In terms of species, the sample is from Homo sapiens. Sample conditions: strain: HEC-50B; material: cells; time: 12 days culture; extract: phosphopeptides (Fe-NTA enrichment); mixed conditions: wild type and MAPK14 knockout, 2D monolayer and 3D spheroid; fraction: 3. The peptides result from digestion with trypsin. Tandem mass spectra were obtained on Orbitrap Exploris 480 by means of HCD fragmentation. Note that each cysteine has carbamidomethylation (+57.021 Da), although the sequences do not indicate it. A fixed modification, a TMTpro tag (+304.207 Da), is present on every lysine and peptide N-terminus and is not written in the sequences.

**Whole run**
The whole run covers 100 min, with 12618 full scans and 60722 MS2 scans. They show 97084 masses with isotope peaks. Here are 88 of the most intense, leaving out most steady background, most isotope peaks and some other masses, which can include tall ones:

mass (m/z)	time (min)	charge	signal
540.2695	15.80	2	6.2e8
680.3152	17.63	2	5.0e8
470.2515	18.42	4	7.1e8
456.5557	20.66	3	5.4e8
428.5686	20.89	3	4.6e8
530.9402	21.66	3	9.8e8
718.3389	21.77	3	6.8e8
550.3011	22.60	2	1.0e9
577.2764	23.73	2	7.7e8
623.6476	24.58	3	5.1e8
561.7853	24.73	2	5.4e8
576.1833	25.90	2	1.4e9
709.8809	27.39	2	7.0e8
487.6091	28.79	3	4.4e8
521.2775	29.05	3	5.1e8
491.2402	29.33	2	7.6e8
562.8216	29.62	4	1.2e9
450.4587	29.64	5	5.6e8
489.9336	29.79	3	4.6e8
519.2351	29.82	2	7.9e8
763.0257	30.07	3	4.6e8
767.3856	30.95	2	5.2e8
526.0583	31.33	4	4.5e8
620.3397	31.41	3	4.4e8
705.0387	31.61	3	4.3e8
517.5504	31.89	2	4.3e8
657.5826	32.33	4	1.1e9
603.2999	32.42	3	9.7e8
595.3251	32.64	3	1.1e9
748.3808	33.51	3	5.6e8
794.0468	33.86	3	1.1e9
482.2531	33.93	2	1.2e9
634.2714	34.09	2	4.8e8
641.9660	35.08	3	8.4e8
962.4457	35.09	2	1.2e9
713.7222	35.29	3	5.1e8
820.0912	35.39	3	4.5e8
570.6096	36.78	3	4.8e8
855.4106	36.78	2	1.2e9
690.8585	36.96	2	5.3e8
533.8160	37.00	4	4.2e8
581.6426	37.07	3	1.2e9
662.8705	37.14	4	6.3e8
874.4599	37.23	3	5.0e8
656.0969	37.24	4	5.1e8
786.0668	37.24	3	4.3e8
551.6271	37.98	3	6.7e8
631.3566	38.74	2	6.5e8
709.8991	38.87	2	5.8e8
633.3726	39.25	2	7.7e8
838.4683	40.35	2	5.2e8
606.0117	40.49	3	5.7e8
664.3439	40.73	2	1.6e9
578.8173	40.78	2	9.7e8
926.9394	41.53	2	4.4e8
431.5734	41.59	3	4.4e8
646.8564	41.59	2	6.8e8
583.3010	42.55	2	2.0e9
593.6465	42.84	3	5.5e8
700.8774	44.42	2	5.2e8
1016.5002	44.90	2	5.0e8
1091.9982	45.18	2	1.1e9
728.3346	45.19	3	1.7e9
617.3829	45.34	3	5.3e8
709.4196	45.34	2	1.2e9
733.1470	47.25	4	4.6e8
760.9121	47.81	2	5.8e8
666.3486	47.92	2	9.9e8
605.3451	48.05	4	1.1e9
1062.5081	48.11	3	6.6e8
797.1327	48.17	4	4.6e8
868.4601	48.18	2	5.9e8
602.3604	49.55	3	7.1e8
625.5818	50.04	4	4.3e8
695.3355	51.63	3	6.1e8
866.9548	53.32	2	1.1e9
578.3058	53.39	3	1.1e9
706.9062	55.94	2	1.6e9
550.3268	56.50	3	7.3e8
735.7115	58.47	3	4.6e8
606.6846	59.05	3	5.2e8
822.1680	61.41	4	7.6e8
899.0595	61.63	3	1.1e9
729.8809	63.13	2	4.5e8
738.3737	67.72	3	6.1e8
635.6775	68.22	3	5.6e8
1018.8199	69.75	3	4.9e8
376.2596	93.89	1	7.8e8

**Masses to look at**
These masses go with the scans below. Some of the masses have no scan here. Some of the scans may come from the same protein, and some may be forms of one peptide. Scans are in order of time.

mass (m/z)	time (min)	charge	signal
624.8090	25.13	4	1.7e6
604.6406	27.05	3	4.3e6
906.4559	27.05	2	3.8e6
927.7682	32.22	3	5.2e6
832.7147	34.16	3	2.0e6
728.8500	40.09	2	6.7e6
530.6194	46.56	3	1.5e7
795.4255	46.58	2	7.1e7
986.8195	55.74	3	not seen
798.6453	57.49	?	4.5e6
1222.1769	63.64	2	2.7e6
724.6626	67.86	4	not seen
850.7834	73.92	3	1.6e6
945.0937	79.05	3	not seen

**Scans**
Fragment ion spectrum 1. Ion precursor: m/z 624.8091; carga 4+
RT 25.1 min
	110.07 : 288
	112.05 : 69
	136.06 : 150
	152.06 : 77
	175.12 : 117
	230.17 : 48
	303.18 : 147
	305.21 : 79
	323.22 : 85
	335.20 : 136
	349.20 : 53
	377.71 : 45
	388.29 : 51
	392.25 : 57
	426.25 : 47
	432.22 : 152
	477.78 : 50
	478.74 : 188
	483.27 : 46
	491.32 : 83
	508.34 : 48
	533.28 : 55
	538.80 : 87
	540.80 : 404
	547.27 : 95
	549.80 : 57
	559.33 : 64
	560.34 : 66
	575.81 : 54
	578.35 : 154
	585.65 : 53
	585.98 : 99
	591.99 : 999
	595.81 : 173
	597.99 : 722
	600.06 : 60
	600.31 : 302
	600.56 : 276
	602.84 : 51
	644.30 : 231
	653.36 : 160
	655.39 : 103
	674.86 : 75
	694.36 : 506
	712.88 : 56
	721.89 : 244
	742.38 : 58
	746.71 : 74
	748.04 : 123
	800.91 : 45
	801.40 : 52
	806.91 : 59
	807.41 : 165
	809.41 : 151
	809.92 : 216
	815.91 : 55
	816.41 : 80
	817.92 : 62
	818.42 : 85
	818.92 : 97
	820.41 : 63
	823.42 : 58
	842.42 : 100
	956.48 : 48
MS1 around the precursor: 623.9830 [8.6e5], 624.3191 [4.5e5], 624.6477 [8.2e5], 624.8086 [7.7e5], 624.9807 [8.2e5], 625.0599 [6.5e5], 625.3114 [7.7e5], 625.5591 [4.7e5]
Peptide: SVSHGS[Phospho]N[Deamidated]HTQKPDEQR - fairly high
Labelled peaks:
175.12: y1
303.18: y2
432.22: y3
644.30: y5
538.80: y6++
602.84: y7++
653.36: y8++
721.89: y9++
392.25: b1
491.32: b2
578.35: b3
712.88: y9-H2O++
842.42: y12-H3PO4++
560.34: b3-H2O
349.20: b4-H2O++
377.71: b5-H2O++
956.48: b7-H3PO4
478.74: b7-H3PO4++
547.27: b8-H3PO4++
600.31: precursor-H3PO4++++
110.07: Imm-H
305.21: intact tag
600.56: precursor-H3PO4++++ M+1

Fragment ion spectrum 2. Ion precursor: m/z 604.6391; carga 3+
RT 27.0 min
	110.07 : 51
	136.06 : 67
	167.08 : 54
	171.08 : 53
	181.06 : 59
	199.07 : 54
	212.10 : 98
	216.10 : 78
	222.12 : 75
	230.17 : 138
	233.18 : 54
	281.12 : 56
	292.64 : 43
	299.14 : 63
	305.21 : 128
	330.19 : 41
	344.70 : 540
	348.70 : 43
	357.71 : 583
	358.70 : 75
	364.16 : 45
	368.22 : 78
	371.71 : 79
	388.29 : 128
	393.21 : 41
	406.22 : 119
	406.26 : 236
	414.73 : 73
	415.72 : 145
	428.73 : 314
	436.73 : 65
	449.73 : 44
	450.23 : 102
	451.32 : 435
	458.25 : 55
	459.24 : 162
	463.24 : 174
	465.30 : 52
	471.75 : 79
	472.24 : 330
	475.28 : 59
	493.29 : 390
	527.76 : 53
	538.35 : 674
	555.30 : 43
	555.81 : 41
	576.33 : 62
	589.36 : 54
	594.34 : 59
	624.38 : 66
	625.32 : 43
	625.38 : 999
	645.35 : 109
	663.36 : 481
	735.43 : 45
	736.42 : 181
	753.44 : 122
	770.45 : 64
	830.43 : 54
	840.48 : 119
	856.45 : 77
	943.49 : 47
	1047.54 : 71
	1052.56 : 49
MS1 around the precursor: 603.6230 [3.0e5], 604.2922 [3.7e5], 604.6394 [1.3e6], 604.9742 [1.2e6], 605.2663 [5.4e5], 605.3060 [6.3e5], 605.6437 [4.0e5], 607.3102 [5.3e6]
Peptide: TSTS[Phospho]PNSQSSK - high
Labelled peaks:
451.32: y1
538.35: y2
625.38: y3
753.44: y4
840.48: y5
406.26: b1
493.29: b2
594.34: b3
735.43: y4-H2O
736.42: y4-NH3
368.22: y4-H2O++
475.28: b2-H2O
576.33: b3-H2O
663.36: b4-H3PO4
465.30: a2
212.10: int PN
216.10: int SQ
281.12: int PNS-H2O
299.14: int PNS
305.21: intact tag

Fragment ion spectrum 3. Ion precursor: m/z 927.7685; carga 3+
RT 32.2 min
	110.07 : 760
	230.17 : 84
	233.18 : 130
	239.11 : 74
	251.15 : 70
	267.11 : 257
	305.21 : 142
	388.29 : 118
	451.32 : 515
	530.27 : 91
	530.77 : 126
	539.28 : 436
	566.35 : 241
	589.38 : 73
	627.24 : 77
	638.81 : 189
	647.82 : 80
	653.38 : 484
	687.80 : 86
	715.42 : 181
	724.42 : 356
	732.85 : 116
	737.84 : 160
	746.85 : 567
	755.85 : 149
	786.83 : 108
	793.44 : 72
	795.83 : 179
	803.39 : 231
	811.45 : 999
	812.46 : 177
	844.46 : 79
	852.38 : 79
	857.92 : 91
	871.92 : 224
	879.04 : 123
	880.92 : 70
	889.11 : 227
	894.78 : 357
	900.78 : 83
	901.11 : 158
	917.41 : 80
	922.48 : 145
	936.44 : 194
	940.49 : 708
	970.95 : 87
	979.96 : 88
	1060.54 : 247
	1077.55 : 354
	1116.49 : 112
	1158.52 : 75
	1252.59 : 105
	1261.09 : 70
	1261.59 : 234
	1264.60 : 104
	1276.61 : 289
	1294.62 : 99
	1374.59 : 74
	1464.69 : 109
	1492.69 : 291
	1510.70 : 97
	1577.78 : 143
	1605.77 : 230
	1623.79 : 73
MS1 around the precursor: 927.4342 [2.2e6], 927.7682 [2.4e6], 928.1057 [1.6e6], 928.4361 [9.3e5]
Peptide: QRGS[Phospho]ETDTDSEIHESASDK selected as M+1 - fairly high; alternatively QRGSET[Phospho]DTDSEIHESASDK selected as M+1 - very low
Same sequence; the site is what is uncertain.
Labelled peaks for the leading candidate:
451.32: y1
566.35: y2
653.38: y3
724.42: y4
811.45: y5
940.49: y6
1077.55: y7
539.28: y7++
589.38: b2
1158.52: b7
1374.59: b9
687.80: b9++
795.83: b11++
852.38: b12++
793.44: y5-H2O
922.48: y6-H2O
530.27: y7-H2O++
715.42: b4-H3PO4
844.46: b5-H3PO4
1060.54: b7-H3PO4
530.77: b7-H3PO4++
1276.61: b9-H3PO4
638.81: b9-H3PO4++
1492.69: b11-H3PO4
746.85: b11-H3PO4++
786.83: b11-H2O++
1605.77: b12-H3PO4
803.39: b12-H3PO4++
871.92: b13-H3PO4++
936.44: b14-H3PO4++
979.96: b15-H3PO4++
1116.49: b18-H3PO4++
894.78: precursor-H3PO4+++
239.11: int HE-CO
251.15: int IH
267.11: int HE
110.07: Imm-H
305.21: intact tag

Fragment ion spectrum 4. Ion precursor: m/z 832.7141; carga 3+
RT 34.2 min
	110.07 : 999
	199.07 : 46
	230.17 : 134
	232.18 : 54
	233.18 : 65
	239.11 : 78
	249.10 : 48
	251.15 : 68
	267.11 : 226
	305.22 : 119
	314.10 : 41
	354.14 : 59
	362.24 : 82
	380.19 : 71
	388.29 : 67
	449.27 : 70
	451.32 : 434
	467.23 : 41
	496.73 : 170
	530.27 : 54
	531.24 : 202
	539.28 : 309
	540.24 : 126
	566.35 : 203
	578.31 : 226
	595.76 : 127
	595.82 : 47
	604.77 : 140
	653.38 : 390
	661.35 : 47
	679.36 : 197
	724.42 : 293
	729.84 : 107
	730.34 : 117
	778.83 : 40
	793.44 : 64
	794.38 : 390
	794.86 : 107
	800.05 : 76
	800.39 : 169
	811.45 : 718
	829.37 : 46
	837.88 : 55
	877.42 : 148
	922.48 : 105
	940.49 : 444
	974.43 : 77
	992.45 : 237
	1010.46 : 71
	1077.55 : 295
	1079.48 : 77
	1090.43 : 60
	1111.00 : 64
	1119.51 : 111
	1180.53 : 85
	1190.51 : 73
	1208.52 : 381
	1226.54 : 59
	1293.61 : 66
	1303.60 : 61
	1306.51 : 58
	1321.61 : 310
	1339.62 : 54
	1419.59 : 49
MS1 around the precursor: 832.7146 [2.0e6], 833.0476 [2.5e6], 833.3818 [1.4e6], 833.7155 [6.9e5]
Peptide: GSETDT[Phospho]DSEIHESASDK - medium; alternatively GSETDTDS[Phospho]EIHESASDK - very low
Same sequence; the site is what is uncertain.
Labelled peaks for the leading candidate:
451.32: y1
566.35: y2
653.38: y3
724.42: y4
811.45: y5
940.49: y6
1077.55: y7
539.28: y7++
595.82: y8++
362.24: b1
449.27: b2
578.31: b3
679.36: b4
794.38: b5
1090.43: b7
1306.51: b9
1419.59: b10
778.83: b11++
793.44: y5-H2O
922.48: y6-H2O
530.27: y7-H2O++
661.35: b4-H2O
877.42: b6-H3PO4
992.45: b7-H3PO4
1079.48: b8-H3PO4
1208.52: b9-H3PO4
1321.61: b10-H3PO4
729.84: b11-H3PO4++
837.88: b13-H3PO4++
974.43: b16-H3PO4++
800.05: precursor-H3PO4+++
239.11: int HE-CO
249.10: int HE-H2O
251.15: int IH
267.11: int HE
354.14: int HES
380.19: int EIH
467.23: int SEIH
110.07: Imm-H
305.22: intact tag
730.34: b11-H3PO4++ M+1
800.39: precursor-H3PO4+++ M+1

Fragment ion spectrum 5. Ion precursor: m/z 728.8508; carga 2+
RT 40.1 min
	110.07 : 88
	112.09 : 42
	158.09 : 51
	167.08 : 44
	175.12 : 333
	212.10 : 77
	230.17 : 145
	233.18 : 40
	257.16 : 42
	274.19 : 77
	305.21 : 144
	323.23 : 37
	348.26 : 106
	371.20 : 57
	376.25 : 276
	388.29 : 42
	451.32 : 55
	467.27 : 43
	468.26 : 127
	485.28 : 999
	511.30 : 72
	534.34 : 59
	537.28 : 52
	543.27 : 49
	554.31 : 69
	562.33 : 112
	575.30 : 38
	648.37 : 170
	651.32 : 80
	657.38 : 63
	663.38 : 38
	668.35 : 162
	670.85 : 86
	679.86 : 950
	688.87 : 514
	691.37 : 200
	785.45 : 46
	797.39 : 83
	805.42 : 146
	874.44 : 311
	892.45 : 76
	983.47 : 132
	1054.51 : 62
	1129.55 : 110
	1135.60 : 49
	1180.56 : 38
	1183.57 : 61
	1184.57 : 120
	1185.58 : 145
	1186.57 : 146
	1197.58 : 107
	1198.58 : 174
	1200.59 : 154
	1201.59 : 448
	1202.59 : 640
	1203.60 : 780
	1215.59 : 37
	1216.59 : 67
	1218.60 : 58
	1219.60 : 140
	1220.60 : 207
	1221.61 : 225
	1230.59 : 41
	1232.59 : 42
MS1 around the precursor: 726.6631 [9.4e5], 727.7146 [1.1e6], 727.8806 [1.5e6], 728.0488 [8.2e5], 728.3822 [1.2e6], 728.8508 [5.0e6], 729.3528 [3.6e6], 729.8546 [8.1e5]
Peptide: AWENS[Phospho]PNVR - high
Labelled peaks:
175.12: y1
274.19: y2
485.28: y4
376.25: b1
562.33: b2
691.37: b3
805.42: b4
158.09: y1-NH3
257.16: y2-NH3
371.20: y3-NH3
467.27: y4-H2O
468.26: y4-NH3
554.31: y5-H3PO4
668.35: y6-H3PO4
797.39: y7-H3PO4
983.47: y8-H3PO4
874.44: b5-H3PO4
348.26: a1
534.34: a2
663.38: a3
679.86: precursor-H3PO4++
212.10: int PN
112.09: Imm-R-NH3
305.21: intact tag

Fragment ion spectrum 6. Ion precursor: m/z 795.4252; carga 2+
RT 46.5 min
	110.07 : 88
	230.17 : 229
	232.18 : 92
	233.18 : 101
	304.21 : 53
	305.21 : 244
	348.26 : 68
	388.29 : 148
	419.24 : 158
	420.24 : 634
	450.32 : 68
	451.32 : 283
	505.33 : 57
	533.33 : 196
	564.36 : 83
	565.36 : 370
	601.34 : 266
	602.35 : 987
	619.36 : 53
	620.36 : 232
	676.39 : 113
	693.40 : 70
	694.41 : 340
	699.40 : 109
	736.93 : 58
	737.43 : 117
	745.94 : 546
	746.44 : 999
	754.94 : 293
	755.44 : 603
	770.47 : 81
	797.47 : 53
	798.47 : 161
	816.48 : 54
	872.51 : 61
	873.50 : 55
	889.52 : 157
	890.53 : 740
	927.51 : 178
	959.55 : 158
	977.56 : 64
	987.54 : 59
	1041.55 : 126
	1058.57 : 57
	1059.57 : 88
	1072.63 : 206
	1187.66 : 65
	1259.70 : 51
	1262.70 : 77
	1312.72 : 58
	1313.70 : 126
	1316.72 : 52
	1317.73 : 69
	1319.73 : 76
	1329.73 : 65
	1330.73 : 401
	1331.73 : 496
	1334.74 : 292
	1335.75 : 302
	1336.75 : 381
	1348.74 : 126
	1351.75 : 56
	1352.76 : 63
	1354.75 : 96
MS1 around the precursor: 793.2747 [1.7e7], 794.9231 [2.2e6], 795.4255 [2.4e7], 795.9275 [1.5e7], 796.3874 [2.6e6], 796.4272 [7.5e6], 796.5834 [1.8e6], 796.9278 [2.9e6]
Peptide: DLS[Phospho]PVENK - high
Labelled peaks:
451.32: y1
565.36: y2
694.41: y3
890.53: y5
420.24: b1
533.33: b2
676.39: y3-H2O
872.51: y5-H2O
873.50: y5-NH3
959.55: y6-H3PO4
1072.63: y7-H3PO4
602.35: b3-H3PO4
699.40: b4-H3PO4
798.47: b5-H3PO4
927.51: b6-H3PO4
1041.55: b7-H3PO4
505.33: a2
746.44: precursor-H3PO4++
305.21: intact tag

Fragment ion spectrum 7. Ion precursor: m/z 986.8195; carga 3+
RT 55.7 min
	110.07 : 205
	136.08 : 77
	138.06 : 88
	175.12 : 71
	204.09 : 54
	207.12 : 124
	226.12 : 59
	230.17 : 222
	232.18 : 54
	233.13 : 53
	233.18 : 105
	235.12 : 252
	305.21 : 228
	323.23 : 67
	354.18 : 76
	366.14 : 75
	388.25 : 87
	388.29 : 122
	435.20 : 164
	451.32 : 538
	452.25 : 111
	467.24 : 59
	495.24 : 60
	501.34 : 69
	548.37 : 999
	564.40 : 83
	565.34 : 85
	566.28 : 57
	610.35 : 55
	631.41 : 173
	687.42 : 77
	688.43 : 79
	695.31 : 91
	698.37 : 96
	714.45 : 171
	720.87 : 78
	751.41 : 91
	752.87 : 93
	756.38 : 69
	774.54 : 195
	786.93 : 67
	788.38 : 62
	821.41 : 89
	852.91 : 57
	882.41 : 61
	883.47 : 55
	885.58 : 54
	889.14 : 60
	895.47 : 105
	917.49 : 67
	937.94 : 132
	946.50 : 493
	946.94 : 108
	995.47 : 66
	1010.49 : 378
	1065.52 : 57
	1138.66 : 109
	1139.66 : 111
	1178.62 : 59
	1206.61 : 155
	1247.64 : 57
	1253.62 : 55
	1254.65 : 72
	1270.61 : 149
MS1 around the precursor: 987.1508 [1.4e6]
Peptide: M[Oxidation]LWGSDPYPHAEPQQATT[Phospho]PK - fairly high
Labelled peaks:
451.32: y1
548.37: y2
1254.65: y8
452.25: b1
565.34: b2
751.41: b3
895.47: b5
1010.49: b6
1270.61: b8
752.87: b10++
788.38: b11++
852.91: b12++
631.41: y3-H3PO4
883.47: y5-H2O
501.34: b2-CH4SO
687.42: b3-CH4SO
946.50: b6-CH4SO
1206.61: b8-CH4SO
354.18: int PQQ
435.20: int PHAE
495.24: int PYPH
566.28: int PYPHA
695.31: int PYPHAE
110.07: Imm-H
136.08: Imm-Y
305.21: intact tag

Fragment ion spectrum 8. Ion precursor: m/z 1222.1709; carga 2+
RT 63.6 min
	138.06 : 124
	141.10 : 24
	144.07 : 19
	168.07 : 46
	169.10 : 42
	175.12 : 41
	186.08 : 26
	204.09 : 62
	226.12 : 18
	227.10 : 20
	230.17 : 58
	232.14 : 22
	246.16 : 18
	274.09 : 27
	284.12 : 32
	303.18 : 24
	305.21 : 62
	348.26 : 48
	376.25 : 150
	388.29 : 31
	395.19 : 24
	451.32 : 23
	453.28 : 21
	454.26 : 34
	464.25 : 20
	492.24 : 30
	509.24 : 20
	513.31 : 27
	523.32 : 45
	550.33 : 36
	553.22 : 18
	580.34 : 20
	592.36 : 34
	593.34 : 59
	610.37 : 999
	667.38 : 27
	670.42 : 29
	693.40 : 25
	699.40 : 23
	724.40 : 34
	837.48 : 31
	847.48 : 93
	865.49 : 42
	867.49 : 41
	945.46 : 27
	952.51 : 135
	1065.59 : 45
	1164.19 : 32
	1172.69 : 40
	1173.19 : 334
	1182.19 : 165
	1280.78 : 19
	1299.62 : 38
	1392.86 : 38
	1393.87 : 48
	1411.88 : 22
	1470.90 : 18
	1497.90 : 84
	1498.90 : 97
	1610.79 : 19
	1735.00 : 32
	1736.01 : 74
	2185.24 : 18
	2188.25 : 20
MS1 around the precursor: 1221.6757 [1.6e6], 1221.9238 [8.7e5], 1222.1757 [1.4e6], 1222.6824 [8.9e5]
Peptide: AFGSGIDIKPGT[Phospho]PPIAGR selected as M+1 - high
Labelled peaks:
175.12: y1
232.14: y2
303.18: y3
513.31: y5
610.37: y6
945.46: y9
376.25: b1
523.32: b2
580.34: b3
667.38: b4
724.40: b5
837.48: b6
952.51: b7
1065.59: b8
1497.90: b9
593.34: y6-NH3
693.40: y7-H3PO4
847.48: y9-H3PO4
1392.86: y11-H3PO4
1735.00: b12-H3PO4
348.26: a1
1172.69: precursor-H3PO4++
305.21: intact tag
1173.19: precursor-H3PO4++ M+1
1393.87: y11-H3PO4 M+1
1498.90: b9 M+1
1736.01: b12-H3PO4 M+1

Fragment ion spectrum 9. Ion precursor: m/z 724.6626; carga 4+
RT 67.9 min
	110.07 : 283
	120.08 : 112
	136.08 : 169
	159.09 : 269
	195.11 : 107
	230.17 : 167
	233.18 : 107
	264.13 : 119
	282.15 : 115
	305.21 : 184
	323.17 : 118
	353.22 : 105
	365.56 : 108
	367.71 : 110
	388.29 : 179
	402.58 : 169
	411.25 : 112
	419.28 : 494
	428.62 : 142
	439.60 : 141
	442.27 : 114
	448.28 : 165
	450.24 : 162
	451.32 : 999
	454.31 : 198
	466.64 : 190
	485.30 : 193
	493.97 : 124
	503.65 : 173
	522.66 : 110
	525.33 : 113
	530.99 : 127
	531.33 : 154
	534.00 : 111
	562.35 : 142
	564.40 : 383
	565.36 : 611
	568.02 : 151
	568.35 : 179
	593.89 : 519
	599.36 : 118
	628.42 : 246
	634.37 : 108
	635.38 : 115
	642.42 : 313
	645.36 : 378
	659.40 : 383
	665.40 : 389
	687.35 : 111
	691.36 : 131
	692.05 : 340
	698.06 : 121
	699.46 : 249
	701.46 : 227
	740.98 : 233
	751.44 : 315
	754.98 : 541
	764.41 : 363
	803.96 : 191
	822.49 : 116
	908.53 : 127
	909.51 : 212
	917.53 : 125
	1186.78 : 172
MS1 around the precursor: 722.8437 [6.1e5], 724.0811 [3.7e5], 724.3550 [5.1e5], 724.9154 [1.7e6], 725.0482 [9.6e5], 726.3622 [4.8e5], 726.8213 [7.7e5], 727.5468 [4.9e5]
Peptide: KLGPIS[Phospho]PPQPPSVSAWNK - high
Labelled peaks:
451.32: y1
565.36: y2
751.44: y3
822.49: y4
909.51: y5
645.36: y9++
454.31: b3++
803.96: b9++
367.71: y3-NH3++
1186.78: b6-H3PO4
593.89: b6-H3PO4++
634.37: b6-NH3++
642.42: b7-H3PO4++
754.98: b9-H3PO4++
264.13: int PPS-H2O
282.15: int PPS
323.17: int PPQ
159.09: Imm-W
305.21: intact tag

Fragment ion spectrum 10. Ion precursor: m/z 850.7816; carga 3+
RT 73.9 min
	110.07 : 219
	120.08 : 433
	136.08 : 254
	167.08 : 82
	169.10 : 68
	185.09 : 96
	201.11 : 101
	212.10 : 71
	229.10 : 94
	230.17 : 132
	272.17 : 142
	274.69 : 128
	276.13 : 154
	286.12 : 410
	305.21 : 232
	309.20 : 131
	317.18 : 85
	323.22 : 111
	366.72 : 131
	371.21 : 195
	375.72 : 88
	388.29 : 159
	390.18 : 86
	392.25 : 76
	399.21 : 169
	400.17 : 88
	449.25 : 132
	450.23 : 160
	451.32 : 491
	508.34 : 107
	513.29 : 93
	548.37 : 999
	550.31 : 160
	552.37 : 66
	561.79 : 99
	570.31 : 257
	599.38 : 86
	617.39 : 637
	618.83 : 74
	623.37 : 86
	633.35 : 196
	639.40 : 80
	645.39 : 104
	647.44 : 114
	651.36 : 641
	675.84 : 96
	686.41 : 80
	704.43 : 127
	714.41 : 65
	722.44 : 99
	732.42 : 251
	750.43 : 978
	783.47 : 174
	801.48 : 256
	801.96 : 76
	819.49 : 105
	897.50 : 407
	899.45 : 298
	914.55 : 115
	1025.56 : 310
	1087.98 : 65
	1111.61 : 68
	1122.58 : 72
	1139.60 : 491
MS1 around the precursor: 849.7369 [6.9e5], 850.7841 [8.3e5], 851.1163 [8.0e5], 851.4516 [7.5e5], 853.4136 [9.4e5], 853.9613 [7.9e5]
Peptide: SSATVFQNPMGIIPSS[Phospho]PK selected as M+1 - high
Labelled peaks:
451.32: y1
548.37: y2
274.69: y2++
899.45: y5
450.23: y5++
392.25: b1
550.31: b3
651.36: b4
750.43: b5
897.50: b6
1025.56: b7
1139.60: b8
617.39: y3-H3PO4
309.20: y3-H3PO4++
704.43: y4-H3PO4
801.48: y5-H3PO4
633.35: b4-H2O
732.42: b5-H2O
1122.58: b8-NH3
623.37: a4
722.44: a5
1111.61: a8
167.08: int PS-H2O
185.09: int PS
201.11: int PM-CO
212.10: int NP
229.10: int PM
276.13: int FQ
286.12: int PMG
390.18: int FQN
399.21: int PMGI
400.17: int NPMG
120.08: Imm-F
305.21: intact tag

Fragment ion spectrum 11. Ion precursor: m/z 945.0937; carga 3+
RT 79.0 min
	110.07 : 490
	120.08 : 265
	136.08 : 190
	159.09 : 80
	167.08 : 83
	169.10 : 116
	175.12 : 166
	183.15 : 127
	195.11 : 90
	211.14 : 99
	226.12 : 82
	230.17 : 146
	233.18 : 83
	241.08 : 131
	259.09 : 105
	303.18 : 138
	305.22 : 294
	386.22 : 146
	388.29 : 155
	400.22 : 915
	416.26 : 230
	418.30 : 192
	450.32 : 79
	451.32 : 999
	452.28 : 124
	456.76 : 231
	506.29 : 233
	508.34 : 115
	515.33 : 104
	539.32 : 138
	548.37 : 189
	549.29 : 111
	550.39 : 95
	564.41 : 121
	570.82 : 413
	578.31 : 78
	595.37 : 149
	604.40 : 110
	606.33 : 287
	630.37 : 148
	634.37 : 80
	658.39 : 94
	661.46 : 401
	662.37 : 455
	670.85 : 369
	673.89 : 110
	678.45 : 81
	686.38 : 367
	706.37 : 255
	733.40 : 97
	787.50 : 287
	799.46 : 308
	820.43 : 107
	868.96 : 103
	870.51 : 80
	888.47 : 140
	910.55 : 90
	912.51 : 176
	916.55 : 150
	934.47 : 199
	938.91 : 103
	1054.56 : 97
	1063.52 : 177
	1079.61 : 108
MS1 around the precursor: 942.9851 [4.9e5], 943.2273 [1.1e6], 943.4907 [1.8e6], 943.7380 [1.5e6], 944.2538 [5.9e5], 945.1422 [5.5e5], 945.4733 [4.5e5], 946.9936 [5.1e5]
Peptide: FSFLAS[Phospho]DTEEEEENSSMVLGAR selected as M+1 - fairly high; alternatively FSFLASDT[Phospho]EEEEENSSMVLGAR selected as M+1 - very low
Same sequence; the site is what is uncertain.
Labelled peaks for the leading candidate:
175.12: y1
303.18: y3
416.26: y4
515.33: y5
733.40: y7
820.43: y8
934.47: y9
1063.52: y10
452.28: b1
539.32: b2
686.38: b3
799.46: b4
870.51: b5
1054.56: b7-H3PO4
658.39: a3
120.08: Imm-F
305.22: intact tag

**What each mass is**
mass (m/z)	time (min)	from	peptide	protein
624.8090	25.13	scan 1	SVSHGS[Phospho]N[Deamidated]HTQKPDEQR	PRRC2C
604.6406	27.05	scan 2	TSTS[Phospho]PNSQSSK	PRRC2C
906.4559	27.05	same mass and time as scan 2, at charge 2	TSTS[Phospho]PNSQSSK	PRRC2C
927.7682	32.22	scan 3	QRGS[Phospho]ETDTDSEIHESASDK selected as M+1 (site uncertain)	PRRC2C
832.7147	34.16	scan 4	GSETDT[Phospho]DSEIHESASDK (site uncertain)	PRRC2C
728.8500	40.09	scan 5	AWENS[Phospho]PNVR	PRRC2C
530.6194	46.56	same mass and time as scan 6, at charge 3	DLS[Phospho]PVENK	PRRC2C
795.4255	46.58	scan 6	DLS[Phospho]PVENK	PRRC2C
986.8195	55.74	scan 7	M[Oxidation]LWGSDPYPHAEPQQATT[Phospho]PK	PRRC2C
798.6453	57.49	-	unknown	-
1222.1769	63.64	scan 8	AFGSGIDIKPGT[Phospho]PPIAGR selected as M+1	PRRC2C
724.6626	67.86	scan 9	KLGPIS[Phospho]PPQPPSVSAWNK	PRRC2C
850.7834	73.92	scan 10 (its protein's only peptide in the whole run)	SSATVFQNPMGIIPSS[Phospho]PK selected as M+1	NRIP1 (rests on one peptide)
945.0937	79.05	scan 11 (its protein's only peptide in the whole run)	FSFLAS[Phospho]DTEEEEENSSMVLGAR selected as M+1 (site uncertain)	SETD1A (rests on one peptide)

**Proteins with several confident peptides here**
- Scans 1, 2, 3, 4, 5, 6, 7, 8 and 9: 9 peptides of Protein PRRC2C (PRRC2C, Q9Y520). These scans cover residues 805-824, 924-939, 1260-1278, 2008-2025, 2103-2110, 2256-2264, 2662-2679 and 2691-2701 of its 2896 residues.